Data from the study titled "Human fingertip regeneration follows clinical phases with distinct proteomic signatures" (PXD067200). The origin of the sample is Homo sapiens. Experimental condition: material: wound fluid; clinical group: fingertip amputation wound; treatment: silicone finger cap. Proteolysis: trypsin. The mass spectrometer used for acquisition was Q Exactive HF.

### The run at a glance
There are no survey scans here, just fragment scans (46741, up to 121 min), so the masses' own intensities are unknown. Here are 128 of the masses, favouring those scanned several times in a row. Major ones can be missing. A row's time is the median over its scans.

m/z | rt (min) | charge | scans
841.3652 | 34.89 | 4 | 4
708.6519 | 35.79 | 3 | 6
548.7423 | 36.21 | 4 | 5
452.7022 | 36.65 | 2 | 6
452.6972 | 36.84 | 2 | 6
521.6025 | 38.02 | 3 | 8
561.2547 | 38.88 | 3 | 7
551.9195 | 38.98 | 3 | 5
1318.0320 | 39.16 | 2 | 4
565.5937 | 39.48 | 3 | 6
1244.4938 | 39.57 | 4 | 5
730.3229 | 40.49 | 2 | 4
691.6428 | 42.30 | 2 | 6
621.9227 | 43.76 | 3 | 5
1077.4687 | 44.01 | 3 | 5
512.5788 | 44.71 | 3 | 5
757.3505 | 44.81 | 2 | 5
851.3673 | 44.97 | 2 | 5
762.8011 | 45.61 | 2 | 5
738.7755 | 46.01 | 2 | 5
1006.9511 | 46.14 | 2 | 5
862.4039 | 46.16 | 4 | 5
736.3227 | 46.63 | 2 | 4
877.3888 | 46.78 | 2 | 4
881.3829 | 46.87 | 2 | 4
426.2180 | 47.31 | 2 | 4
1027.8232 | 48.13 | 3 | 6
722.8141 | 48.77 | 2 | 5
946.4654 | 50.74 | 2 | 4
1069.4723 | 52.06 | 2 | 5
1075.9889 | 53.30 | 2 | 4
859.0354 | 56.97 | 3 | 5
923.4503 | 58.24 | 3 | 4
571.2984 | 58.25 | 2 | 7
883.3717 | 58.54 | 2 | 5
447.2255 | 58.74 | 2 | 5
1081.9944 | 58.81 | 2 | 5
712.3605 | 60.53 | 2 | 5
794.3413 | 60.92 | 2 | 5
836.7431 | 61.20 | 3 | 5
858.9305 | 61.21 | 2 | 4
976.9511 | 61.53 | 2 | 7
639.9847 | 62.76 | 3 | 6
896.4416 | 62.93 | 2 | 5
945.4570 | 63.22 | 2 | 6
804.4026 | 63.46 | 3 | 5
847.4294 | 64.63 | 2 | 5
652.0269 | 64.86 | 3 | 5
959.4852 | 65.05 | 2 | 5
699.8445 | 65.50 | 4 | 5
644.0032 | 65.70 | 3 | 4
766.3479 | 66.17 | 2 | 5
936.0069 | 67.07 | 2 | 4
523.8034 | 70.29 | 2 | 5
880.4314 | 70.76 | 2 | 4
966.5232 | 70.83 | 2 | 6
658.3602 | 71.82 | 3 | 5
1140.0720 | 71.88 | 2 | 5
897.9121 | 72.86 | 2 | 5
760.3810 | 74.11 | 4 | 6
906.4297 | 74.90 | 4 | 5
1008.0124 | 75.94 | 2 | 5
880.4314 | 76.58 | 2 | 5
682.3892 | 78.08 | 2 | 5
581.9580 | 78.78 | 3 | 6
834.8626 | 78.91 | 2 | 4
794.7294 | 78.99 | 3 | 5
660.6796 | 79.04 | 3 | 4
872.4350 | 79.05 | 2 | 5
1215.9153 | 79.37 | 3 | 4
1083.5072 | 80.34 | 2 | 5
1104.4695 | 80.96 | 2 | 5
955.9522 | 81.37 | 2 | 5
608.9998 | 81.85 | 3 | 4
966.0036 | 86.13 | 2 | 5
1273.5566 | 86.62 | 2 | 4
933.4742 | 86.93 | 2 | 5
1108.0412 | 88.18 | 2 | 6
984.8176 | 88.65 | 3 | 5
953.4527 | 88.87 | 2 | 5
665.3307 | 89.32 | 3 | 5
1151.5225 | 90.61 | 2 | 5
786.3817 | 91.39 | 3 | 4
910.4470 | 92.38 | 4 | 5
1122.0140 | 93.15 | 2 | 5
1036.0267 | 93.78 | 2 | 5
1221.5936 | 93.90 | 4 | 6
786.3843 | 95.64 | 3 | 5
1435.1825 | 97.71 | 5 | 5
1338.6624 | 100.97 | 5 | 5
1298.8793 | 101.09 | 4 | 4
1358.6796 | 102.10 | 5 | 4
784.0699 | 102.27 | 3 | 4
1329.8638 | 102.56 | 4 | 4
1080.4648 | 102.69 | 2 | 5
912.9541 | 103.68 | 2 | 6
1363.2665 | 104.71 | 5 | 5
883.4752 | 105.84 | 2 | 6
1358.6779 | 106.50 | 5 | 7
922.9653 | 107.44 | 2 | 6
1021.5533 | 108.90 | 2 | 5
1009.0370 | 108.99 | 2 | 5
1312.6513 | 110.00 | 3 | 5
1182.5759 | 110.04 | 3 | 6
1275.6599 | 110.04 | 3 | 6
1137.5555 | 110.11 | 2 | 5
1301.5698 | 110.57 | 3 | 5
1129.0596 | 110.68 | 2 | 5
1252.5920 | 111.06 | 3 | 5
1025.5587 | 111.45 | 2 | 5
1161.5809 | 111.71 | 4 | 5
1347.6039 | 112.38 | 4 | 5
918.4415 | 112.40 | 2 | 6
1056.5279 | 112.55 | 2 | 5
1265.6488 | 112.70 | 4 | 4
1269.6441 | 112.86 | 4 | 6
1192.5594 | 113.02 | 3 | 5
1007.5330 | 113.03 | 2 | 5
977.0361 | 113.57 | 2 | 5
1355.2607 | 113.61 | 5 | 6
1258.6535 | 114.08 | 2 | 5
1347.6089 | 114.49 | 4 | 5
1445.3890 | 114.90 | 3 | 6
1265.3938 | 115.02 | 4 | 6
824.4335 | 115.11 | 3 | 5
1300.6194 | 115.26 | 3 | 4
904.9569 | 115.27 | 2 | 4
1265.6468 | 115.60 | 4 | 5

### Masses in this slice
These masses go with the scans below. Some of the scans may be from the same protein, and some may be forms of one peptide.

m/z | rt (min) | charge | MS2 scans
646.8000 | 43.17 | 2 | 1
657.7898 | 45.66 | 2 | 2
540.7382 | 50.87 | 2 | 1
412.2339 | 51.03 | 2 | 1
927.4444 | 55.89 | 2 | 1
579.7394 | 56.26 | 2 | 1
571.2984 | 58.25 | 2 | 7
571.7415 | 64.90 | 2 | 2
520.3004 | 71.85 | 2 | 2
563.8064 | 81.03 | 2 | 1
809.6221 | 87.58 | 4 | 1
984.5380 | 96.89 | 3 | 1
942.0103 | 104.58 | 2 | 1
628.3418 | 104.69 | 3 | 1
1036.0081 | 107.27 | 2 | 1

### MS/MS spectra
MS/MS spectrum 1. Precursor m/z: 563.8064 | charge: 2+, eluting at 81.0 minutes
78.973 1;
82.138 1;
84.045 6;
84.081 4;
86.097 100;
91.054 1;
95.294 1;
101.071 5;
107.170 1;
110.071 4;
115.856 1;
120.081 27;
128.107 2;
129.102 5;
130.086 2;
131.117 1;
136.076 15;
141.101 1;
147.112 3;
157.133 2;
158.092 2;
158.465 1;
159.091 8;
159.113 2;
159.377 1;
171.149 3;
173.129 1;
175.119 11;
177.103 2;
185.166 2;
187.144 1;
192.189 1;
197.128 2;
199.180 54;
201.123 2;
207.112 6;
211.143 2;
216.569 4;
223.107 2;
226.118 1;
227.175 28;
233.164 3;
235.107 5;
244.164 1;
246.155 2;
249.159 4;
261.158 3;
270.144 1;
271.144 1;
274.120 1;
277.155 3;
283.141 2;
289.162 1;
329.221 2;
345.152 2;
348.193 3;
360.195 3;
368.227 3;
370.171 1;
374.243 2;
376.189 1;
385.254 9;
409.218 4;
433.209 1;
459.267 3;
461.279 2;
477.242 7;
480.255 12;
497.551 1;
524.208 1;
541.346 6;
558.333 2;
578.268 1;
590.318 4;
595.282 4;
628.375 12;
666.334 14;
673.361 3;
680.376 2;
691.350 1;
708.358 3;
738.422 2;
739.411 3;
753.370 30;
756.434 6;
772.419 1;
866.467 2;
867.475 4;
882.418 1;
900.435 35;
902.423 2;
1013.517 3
Leading candidate: LLFSEMKMK
Confidence in the match: confident
Protein: Testis-expressed protein 46 (TEX46, H3BTG2)
Fragment matches:
147.112 → y1
666.334 → y5
753.370 → y6
900.435 → y7
1013.517 → y8
227.175 → b2
374.243 → b3
461.279 → b4
590.318 → b5
129.102 → y1-H2O
130.086 → y1-NH3
882.418 → y7-H2O
199.180 → a2
207.112 → FS-CO internal
233.164 → LF-CO internal
235.107 → FS internal
261.158 → LF internal
348.193 → LFS internal
84.045 → immonium E-H2O
84.081 → immonium K-NH3
86.097 → immonium L/I
120.081 → immonium F

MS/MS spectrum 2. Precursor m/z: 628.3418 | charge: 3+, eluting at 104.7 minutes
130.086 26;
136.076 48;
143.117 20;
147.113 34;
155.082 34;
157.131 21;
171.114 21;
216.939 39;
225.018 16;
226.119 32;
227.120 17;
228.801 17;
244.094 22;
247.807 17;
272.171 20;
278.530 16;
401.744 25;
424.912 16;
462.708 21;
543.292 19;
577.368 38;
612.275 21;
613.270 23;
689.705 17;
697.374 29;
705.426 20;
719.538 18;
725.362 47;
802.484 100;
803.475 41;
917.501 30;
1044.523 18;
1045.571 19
Leading candidate: GPFYFILGADPQFGLIK
Confidence in the match: confident
Protein: Serine/threonine-protein phosphatase CPPED1 (CPPED1, Q9BRF8)
Fragment matches:
147.113 → y1
577.368 → y5
705.426 → y6
802.484 → y7
401.744 → y7^2
917.501 → y8
1045.571 → y10
155.082 → b2
612.275 → b5
725.362 → b6
130.086 → y1-NH3
697.374 → a6
143.117 → LG-CO internal
171.114 → LG internal
226.119 → PQ internal
244.094 → GAD internal
543.292 → PQFGL internal
136.076 → immonium Y

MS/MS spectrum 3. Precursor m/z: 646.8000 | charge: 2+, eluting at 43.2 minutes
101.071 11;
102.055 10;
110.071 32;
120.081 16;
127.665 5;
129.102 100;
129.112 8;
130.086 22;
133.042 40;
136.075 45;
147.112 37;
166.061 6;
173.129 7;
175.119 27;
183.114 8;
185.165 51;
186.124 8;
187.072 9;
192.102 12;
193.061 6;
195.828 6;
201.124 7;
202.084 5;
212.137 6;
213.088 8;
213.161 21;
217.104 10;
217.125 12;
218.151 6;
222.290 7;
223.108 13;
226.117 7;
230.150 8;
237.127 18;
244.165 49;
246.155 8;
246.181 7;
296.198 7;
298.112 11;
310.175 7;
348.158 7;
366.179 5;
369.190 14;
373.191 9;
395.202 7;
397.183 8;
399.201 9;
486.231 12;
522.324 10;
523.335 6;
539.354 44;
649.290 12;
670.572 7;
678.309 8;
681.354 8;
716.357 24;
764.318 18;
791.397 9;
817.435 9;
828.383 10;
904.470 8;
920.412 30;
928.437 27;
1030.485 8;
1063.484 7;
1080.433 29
Leading candidate: VLC[+57.0215]GVDYSHDK
Confidence in the match: confident
Protein: C5a anaphylatoxin chemotactic receptor 1 (C5AR1, P21730)
Fragment matches:
147.112 → y1
399.201 → y3
486.231 → y4
649.290 → y5
764.318 → y6
920.412 → y8
1080.433 → y9
213.161 → b2
373.191 → b3
129.102 → y1-H2O
130.086 → y1-NH3
185.165 → a2
110.071 → immonium H
133.042 → immonium C(cam)
136.075 → immonium Y

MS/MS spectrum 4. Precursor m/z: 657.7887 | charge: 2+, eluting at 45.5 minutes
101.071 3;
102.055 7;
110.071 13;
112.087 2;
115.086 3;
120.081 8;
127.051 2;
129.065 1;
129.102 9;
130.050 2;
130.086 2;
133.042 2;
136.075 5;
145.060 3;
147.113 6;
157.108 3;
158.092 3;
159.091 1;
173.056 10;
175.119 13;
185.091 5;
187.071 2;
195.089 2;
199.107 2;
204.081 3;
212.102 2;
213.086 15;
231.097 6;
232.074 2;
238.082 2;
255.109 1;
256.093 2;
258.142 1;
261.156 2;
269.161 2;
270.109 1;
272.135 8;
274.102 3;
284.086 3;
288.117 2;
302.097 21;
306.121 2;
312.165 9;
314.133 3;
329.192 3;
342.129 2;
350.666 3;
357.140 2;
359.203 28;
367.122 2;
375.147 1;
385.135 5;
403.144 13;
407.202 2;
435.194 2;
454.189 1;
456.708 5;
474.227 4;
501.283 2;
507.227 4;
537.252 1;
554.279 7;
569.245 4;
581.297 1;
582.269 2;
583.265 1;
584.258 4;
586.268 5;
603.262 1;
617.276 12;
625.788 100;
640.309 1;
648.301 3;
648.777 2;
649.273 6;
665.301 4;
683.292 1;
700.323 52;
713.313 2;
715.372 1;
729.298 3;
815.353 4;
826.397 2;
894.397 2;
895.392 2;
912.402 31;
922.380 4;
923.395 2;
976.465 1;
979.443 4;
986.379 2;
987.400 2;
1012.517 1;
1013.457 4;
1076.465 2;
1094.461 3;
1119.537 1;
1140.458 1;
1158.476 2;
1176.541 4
Leading candidate: RDYFM[+15.9949]PC[+57.0215]PGR
Confidence in the match: leaning
Protein: Hemopexin (HPX, P02790), if the peptide is right
Fragment matches:
175.119 → y1
329.192 → y3
586.268 → y5
1158.476 → y9
272.135 → b2
435.194 → b3
582.269 → b4
729.298 → b5
986.379 → b7
1140.458 → b9
157.108 → y1-H2O
158.092 → y1-NH3
312.165 → y3-NH3
569.245 → y5-NH3
979.443 → y8-CH4SO
255.109 → b2-NH3
665.301 → b5-CH4SO
922.380 → b7-CH4SO
1076.465 → b9-CH4SO
407.202 → a3
625.788 → precursor-CH4SO^2
648.777 → precursor-H2O^2
649.273 → precursor-NH3^2
112.087 → immonium R-NH3
120.081 → immonium F
133.042 → immonium C(cam)
136.075 → immonium Y

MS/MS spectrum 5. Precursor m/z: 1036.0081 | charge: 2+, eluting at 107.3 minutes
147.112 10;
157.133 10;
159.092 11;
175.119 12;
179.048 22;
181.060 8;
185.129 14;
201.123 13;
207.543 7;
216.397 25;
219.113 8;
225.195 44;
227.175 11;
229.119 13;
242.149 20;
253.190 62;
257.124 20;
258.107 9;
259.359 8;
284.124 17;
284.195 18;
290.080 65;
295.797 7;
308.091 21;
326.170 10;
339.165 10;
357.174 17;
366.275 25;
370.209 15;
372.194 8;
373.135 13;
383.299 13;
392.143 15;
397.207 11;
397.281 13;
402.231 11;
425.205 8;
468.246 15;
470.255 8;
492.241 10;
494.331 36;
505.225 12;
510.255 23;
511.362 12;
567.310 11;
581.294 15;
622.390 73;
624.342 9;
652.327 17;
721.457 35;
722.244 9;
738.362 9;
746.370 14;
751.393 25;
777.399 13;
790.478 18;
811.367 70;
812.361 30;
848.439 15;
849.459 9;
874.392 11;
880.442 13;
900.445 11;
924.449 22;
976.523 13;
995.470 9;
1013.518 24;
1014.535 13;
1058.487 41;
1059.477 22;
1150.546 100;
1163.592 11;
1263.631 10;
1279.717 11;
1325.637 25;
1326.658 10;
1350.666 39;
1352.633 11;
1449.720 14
Leading candidate: LLQDEFPGIPSPLDAAVEC[+57.0215]
Confidence in the match: fairly confident
Protein: Hemopexin (HPX, P02790)
Fragment matches:
179.048 → y1
308.091 → y2
874.392 → y8
1058.487 → y10
1325.637 → y13
227.175 → b2
470.255 → b4
746.370 → b6
900.445 → b8
290.080 → y2-H2O
581.294 → b5-H2O

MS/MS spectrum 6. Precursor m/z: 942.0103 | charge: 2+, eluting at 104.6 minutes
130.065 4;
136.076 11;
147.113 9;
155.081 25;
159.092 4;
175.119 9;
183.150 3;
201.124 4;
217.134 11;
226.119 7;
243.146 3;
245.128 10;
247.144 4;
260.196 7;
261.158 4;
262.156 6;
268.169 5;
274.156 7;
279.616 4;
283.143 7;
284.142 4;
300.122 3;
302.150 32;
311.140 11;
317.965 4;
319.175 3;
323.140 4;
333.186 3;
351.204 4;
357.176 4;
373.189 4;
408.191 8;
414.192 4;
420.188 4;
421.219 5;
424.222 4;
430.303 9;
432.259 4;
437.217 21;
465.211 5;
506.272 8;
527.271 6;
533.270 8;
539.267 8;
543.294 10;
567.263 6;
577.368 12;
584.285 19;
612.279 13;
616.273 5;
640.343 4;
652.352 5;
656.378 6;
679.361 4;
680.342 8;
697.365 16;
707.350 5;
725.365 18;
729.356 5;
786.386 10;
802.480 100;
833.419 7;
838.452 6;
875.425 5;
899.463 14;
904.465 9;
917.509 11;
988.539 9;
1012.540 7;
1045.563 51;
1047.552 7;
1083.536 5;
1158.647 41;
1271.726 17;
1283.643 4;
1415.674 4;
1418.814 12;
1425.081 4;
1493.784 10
The same neutral mass as scan 2, in a different charge state and at about the same time. Recurring here: scan 2's b2, b5, b6, y1, y5, y7, y8 and y10.
Leading candidate: GPFYFILGADPQFGLIK
Confidence in the match: confident
Protein: Serine/threonine-protein phosphatase CPPED1 (CPPED1, Q9BRF8)
Fragment matches:
147.113 → y1
260.196 → y2
430.303 → y4
577.368 → y5
802.480 → y7
917.509 → y8
988.539 → y9
1045.563 → y10
1158.647 → y11
1271.726 → y12
1418.814 → y13
155.081 → b2
302.150 → b3
465.211 → b4
612.279 → b5
725.365 → b6
838.452 → b7
284.142 → b3-H2O
707.350 → b6-H2O
274.156 → a3
437.217 → a4
584.285 → a5
697.365 → a6
217.134 → PF-CO internal
226.119 → PQ internal
245.128 → PF internal
261.158 → FI internal
283.143 → FY-CO internal
311.140 → FY internal
357.176 → LGAD internal
373.189 → PQF internal
408.191 → PFY internal
424.222 → YFI internal
543.294 → PQFGL internal
656.378 → PQFGLI internal
136.076 → immonium Y
Apparently also in the isolation window: IDFLNNYALFLSPSAQQASWQVSAR (3+), giving y1 175.119, y3 333.186, y4 432.259, y7 833.419, y8 904.465

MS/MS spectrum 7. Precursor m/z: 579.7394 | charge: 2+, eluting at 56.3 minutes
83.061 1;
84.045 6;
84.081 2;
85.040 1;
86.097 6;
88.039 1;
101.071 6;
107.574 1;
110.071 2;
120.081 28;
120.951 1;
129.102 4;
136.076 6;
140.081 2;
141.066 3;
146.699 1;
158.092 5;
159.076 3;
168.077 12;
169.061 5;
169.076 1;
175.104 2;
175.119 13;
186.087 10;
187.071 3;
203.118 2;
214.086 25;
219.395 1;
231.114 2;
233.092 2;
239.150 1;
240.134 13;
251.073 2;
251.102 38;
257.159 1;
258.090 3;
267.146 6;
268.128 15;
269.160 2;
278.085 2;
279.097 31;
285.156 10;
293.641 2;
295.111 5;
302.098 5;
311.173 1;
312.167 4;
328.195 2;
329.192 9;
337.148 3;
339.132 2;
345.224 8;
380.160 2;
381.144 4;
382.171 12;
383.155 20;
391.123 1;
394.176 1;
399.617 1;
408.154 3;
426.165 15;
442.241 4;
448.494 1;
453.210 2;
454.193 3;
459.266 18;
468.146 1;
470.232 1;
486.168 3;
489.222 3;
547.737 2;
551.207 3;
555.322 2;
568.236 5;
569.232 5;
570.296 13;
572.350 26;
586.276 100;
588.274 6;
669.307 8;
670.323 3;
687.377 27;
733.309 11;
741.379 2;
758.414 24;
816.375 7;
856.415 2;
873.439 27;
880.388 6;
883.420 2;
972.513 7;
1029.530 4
Leading candidate: DYFM[+15.9949]PC[+57.0215]PGR
Confidence in the match: confident
Protein: Hemopexin (HPX, P02790)
Fragment matches:
175.119 → y1
329.192 → y3
489.222 → y4
586.276 → y5
293.641 → y5^2
733.309 → y6
279.097 → b2
426.165 → b3
158.092 → y1-NH3
312.167 → y3-NH3
669.307 → y6-CH4SO
816.375 → y7-CH4SO
408.154 → b3-H2O
88.039 → a1
251.102 → a2
547.737 → precursor-CH4SO^2
120.081 → immonium F
136.076 → immonium Y
Apparently also in the isolation window: QGVDADINGLR (2+), giving b2 186.087, b3 285.156, y3 345.224, y4 459.266, y5 572.350, y6 687.377, y7 758.414, y8 873.439, y9 972.513, y10 1029.530

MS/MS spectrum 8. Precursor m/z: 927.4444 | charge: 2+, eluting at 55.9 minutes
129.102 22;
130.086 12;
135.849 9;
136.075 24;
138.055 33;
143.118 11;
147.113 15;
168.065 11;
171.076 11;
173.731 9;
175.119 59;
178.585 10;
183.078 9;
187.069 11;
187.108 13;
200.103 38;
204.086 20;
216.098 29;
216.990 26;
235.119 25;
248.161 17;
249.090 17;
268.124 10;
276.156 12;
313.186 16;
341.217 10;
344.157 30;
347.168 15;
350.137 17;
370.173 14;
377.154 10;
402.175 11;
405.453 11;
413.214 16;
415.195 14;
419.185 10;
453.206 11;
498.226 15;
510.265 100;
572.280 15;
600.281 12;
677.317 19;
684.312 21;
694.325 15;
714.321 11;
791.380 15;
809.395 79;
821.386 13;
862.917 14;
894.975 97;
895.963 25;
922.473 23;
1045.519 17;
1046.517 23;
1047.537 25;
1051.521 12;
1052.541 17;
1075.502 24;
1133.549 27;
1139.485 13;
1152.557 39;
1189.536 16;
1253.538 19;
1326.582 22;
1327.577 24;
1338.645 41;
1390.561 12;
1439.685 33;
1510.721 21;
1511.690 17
Leading candidate: SGAQATWTELPW[+15.9949]PHEK
Confidence in the match: tentative
Lower-ranked matches: SGAQATWTELP[+15.9949]WPHEK (doubtful)
These differ only in where the modification sits.
Protein: Hemopexin (HPX, P02790), if the peptide is right
Fragment matches (top candidate):
147.113 → y1
276.156 → y2
413.214 → y3
510.265 → y4
809.395 → y6
922.473 → y7
1051.521 → y8
1152.557 → y9
1338.645 → y10
1439.685 → y11
1510.721 → y12
216.098 → b3
344.157 → b4
415.195 → b5
129.102 → y1-H2O
130.086 → y1-NH3
694.325 → y5-H2O
791.380 → y6-H2O
498.226 → b6-H2O
684.312 → b7-H2O
1327.577 → b12-NH3

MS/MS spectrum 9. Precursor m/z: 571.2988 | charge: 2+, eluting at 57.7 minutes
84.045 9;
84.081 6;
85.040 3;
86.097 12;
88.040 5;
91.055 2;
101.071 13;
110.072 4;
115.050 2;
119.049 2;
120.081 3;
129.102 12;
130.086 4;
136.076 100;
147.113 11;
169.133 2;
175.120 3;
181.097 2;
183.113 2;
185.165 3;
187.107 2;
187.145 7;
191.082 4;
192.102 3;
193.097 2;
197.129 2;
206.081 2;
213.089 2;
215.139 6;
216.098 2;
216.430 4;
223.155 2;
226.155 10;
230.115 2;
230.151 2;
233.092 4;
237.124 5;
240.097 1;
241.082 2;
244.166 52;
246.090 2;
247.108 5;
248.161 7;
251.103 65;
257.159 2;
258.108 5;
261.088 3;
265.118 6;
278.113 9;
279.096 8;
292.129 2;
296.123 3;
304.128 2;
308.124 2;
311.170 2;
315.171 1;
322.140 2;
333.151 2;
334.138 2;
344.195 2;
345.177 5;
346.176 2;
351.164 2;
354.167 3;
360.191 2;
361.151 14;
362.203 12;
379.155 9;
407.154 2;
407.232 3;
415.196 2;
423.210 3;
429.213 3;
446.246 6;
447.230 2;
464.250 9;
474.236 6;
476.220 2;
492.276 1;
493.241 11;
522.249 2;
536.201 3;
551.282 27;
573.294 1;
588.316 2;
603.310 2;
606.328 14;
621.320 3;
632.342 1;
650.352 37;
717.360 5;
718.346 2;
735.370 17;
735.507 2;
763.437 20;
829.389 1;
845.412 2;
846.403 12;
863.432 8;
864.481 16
Leading candidate: GGYTLVSGYPK
Confidence in the match: confident
Protein: Hemopexin (HPX, P02790)
Fragment matches:
147.113 → y1
244.166 → y2
407.232 → y3
464.250 → y4
551.282 → y5
650.352 → y6
763.437 → y7
864.481 → y8
115.050 → b2
278.113 → b3
735.370 → b8
129.102 → y1-H2O
130.086 → y1-NH3
226.155 → y2-H2O
632.342 → y6-H2O
361.151 → b4-H2O
474.236 → b5-H2O
717.360 → b8-H2O
187.107 → VS internal
187.145 → TL-CO internal
197.129 → TL-H2O internal
215.139 → TL internal
237.124 → YT-CO internal
247.108 → YT-H2O internal
265.118 → YT internal
304.128 → GYT-H2O internal
308.124 → SGY internal
322.140 → GYT internal
84.081 → immonium K-NH3
86.097 → immonium L/I
136.076 → immonium Y
Apparently also in the isolation window: DYQELMNTK (2+), giving y2 248.161, b2 279.096, y3 362.203, b3 407.154, y4 493.241, b4 536.201, y5 606.328, y7 863.432

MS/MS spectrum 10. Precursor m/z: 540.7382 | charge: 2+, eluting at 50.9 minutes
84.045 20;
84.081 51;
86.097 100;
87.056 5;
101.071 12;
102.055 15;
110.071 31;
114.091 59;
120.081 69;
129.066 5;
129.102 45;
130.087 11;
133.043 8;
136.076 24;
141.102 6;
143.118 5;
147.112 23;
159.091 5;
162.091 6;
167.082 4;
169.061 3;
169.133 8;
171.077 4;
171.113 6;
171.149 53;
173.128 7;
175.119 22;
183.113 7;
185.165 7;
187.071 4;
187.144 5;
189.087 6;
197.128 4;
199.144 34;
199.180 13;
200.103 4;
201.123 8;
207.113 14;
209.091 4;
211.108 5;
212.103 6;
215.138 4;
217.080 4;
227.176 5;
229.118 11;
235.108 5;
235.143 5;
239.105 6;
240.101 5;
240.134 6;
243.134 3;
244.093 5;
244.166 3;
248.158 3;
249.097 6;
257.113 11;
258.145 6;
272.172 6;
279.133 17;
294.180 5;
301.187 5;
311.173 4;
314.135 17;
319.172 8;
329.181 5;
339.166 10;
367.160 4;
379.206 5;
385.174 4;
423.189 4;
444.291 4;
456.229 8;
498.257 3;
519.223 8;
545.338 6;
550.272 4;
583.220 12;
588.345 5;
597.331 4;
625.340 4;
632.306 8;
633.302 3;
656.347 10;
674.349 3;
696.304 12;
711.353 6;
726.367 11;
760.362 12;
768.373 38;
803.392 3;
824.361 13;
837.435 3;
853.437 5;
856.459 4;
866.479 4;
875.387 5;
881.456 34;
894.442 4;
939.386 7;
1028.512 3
Leading candidate: [+42.0106]-VDGALC[+57.0215]M[+15.9949]EK
Confidence in the match: leaning
Protein: Hemopexin (HPX, P02790), if the peptide is right
Fragment matches:
147.112 → y1
423.189 → y3
583.220 → y4
696.304 → y5
824.361 → y7
939.386 → y8
257.113 → b2
314.135 → b3
385.174 → b4
498.257 → b5
129.102 → y1-H2O
130.087 → y1-NH3
258.145 → y2-H2O
519.223 → y4-CH4SO
632.306 → y5-CH4SO
760.362 → y7-CH4SO
875.387 → y8-CH4SO
239.105 → b2-H2O
367.160 → b4-H2O
114.091 → a1
229.118 → a2
244.093 → DGA internal
84.045 → immonium E-H2O
84.081 → immonium K-NH3
86.097 → immonium L/I
102.055 → immonium E
133.043 → immonium C(cam)

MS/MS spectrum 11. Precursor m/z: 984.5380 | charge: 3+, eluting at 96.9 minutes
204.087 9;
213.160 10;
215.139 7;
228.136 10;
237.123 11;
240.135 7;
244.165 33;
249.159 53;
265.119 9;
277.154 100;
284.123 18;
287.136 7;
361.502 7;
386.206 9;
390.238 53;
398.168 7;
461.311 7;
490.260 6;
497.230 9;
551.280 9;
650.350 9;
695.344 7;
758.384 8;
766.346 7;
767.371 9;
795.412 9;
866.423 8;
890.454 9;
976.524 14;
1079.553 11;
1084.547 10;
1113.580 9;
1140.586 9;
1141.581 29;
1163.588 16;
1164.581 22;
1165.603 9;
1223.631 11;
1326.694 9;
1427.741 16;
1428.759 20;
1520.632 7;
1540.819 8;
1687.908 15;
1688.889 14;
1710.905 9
Leading candidate: LYLVQGTQVYVFLTK[+57.0215]GGYTLVSGYPK
Confidence in the match: tentative
Protein: Hemopexin (HPX, P02790), if the peptide is right
Fragment matches:
244.165 → y2
551.280 → y5
650.350 → y6
1084.547 → y10
1141.581 → y11
1326.694 → y12
1427.741 → y13
1540.819 → y14
1687.908 → y15
277.154 → b2
390.238 → b3
1165.603 → b10
1223.631 → y22-NH3^2
249.159 → a2
213.160 → LV internal
215.139 → LT internal
237.123 → YT-CO internal
265.119 → YT internal
287.136 → QGT internal
490.260 → QVYV internal

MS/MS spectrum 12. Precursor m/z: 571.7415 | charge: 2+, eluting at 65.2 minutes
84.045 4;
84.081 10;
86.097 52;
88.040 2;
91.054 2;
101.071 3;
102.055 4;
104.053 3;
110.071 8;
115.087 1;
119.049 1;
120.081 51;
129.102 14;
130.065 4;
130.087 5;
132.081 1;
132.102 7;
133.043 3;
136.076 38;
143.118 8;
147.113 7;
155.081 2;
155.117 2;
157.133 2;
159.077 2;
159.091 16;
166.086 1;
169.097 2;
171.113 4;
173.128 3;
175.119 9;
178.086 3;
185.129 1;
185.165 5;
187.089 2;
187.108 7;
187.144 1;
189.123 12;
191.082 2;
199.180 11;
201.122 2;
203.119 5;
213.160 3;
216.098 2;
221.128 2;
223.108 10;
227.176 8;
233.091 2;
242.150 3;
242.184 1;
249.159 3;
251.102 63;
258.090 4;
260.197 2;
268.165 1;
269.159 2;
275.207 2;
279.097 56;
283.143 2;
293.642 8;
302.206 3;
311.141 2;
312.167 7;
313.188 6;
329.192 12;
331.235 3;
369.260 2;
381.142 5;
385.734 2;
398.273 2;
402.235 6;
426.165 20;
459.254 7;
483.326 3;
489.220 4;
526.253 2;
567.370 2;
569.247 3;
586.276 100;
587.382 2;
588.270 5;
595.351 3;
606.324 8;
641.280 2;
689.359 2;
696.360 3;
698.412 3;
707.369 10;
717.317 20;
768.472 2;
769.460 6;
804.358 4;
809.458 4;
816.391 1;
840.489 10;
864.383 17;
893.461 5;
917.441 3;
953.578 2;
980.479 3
Relative to scan 7, the neutral mass is about 16.00 Da lighter. The peaks in common include scan 7's b2, b3, y1, y3, y4, y5 and y5^2. Moved by the same mass: that scan's y6 to 717.317.
Leading candidate: DYFMPC[+57.0215]PGR
Confidence in the match: confident
Protein: Hemopexin (HPX, P02790)
Fragment matches:
175.119 → y1
329.192 → y3
489.220 → y4
586.276 → y5
293.642 → y5^2
717.317 → y6
864.383 → y7
279.097 → b2
426.165 → b3
312.167 → y3-NH3
569.247 → y5-NH3
88.040 → a1
251.102 → a2
155.081 → PG internal
258.090 → PC[+57.0215] internal
283.143 → YF-CO internal
311.141 → YF internal
104.053 → immonium M
120.081 → immonium F
133.043 → immonium C(cam)
136.076 → immonium Y

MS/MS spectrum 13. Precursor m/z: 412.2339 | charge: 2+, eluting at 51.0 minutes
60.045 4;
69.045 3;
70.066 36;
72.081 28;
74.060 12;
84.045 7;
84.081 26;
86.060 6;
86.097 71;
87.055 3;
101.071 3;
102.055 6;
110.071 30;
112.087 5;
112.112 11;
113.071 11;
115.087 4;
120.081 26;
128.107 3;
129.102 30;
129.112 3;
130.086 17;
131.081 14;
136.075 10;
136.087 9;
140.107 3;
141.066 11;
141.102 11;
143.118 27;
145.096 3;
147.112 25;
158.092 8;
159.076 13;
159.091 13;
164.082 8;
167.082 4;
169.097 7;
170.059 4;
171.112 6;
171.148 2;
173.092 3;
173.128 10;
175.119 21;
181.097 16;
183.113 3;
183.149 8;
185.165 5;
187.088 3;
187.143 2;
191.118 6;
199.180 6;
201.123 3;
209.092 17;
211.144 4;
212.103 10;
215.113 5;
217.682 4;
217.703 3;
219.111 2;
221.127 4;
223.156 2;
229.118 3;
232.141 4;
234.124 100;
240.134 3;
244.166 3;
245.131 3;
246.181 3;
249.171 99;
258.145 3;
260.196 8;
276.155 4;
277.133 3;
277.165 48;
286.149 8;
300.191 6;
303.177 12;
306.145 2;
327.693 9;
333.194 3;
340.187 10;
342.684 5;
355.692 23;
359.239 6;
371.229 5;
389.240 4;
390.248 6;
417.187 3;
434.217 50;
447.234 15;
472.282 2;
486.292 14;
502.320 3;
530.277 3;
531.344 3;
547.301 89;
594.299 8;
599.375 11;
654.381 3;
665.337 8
Leading candidate: [+26.0157]-LHIMAGR
Confidence in the match: fairly confident
Protein: Hemopexin (HPX, P02790) (or a close relative)
Fragment matches:
175.119 → y1
232.141 → y2
303.177 → y3
434.217 → y4
547.301 → y5
342.684 → y6^2
140.107 → b1
277.165 → b2
390.248 → b3
158.092 → y1-NH3
215.113 → y2-NH3
286.149 → y3-NH3
417.187 → y4-NH3
530.277 → y5-NH3
112.112 → a1
249.171 → a2
86.097 → immonium L/I
110.071 → immonium H
112.087 → immonium R-NH3
129.112 → immonium R

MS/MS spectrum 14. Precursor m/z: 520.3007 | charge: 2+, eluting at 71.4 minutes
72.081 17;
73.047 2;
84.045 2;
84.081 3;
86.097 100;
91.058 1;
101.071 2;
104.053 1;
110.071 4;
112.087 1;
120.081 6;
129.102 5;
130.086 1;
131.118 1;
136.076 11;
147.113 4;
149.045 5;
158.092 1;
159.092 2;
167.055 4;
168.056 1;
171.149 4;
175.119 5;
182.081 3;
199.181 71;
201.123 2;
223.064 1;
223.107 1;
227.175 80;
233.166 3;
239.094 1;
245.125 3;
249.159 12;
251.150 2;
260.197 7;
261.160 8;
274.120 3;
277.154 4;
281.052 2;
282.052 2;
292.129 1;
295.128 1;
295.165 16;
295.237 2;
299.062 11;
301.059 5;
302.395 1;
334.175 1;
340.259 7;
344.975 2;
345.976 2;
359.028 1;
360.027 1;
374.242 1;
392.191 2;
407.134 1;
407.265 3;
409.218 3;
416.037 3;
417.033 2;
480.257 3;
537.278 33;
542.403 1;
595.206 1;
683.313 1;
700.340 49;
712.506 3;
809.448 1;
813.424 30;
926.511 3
Leading candidate: not identified

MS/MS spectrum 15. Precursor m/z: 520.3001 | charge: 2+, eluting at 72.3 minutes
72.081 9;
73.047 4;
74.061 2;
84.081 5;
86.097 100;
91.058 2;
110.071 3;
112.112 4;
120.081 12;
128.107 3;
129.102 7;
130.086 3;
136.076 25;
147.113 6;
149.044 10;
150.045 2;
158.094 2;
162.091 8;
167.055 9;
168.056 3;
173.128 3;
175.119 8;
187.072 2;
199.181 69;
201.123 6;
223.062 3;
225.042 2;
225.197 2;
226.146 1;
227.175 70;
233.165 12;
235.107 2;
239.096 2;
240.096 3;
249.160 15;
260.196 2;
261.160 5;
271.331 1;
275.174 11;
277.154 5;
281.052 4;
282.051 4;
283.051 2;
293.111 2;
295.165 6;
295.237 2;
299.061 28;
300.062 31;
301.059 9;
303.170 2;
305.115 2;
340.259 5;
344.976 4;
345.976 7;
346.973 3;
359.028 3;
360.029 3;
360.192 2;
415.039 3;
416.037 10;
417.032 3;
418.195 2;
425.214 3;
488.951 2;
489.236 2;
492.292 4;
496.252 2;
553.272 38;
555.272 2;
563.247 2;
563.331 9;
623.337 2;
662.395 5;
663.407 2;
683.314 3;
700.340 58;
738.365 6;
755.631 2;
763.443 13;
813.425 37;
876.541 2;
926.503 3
Leading candidate: no reliable match

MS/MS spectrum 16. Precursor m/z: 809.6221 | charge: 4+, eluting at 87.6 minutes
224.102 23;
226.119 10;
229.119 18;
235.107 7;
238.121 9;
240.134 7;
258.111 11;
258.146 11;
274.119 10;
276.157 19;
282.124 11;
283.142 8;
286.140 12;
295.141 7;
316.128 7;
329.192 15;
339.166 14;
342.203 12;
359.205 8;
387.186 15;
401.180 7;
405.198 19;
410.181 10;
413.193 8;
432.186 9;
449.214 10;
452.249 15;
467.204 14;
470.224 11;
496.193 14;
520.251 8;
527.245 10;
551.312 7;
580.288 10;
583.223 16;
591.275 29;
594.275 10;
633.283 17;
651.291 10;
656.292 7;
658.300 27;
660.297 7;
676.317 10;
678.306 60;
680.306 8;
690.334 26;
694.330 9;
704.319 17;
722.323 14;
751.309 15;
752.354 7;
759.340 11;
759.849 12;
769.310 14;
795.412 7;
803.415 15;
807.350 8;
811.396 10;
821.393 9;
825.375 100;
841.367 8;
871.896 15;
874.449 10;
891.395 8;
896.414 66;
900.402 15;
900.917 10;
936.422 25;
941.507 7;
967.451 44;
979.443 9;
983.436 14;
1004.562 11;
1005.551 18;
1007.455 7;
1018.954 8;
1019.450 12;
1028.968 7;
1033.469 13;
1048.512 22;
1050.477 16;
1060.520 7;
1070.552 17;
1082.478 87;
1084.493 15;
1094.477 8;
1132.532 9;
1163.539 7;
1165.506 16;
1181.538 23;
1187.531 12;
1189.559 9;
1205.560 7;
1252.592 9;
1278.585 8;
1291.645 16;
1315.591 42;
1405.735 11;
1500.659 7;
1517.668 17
Leading candidate: DGWHSWPIAHQW[+15.9949]PQGPSAVDAAFSWEEK
Confidence in the match: fairly confident
Protein: Hemopexin (HPX, P02790)
Fragment matches:
276.157 → y2
405.198 → y3
591.275 → y4
678.306 → y5
825.375 → y6
413.193 → y6^2
896.414 → y7
967.451 → y8
1082.478 → y9
1181.538 → y10
1252.592 → y11
496.193 → b4
583.223 → b5
769.310 → b6
979.443 → b8
1050.477 → b9
1187.531 → b10
594.275 → b10^2
1315.591 → b11
658.300 → b11^2
1517.668 → b12
759.340 → b12^2
871.896 → b14^2
900.402 → b15^2
258.146 → y2-H2O
387.186 → y3-H2O
660.297 → y5-H2O
1163.539 → y10-H2O
1084.493 → y19-H2O^2
1500.659 → b12-NH3
891.395 → b15-H2O^2
983.436 → b17-H2O^2
1018.954 → b18-H2O^2
1019.450 → b18-NH3^2
226.119 → PQ internal
235.107 → FS internal
274.119 → SW internal
283.142 → PQG internal
286.140 → AVD internal
316.128 → WE internal
470.224 → PSAVD internal
759.849 → b12^2 M+1

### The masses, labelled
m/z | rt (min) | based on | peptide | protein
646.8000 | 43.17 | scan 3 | VLC[+57.0215]GVDYSHDK | C5AR1
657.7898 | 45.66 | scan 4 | RDYFM[+15.9949]PC[+57.0215]PGR (uncertain) | HPX, if the peptide is right
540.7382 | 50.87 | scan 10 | [+42.0106]-VDGALC[+57.0215]M[+15.9949]EK (uncertain) | HPX, if the peptide is right
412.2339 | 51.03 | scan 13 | [+26.0157]-LHIMAGR | HPX (or a close relative)
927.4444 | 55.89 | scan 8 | SGAQATWTELPW[+15.9949]PHEK (uncertain) | HPX, if the peptide is right
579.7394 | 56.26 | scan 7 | DYFM[+15.9949]PC[+57.0215]PGR | HPX
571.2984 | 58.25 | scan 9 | GGYTLVSGYPK | HPX
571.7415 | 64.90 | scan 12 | DYFMPC[+57.0215]PGR | HPX
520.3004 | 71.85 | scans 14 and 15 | unknown | -
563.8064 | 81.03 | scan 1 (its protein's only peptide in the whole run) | LLFSEMKMK | TEX46 (rests on one peptide)
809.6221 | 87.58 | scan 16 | DGWHSWPIAHQW[+15.9949]PQGPSAVDAAFSWEEK | HPX
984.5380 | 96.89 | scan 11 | LYLVQGTQVYVFLTK[+57.0215]GGYTLVSGYPK (only a guess) | HPX, if the peptide is right
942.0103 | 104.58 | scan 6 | GPFYFILGADPQFGLIK | CPPED1
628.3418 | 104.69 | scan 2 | GPFYFILGADPQFGLIK | CPPED1
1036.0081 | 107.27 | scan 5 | LLQDEFPGIPSPLDAAVEC[+57.0215] | HPX

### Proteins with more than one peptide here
- Scans 5, 7, 9, 12, 13 and 16: 5 peptides of Hemopexin (HPX, P02790). These scans cover residues 131-149, 226-234, 290-317, 333-343 and 372-378 of its 462 residues. 1 of the peptides could also come from a close relative. Scans 4, 8, 10 and 11 may belong here too.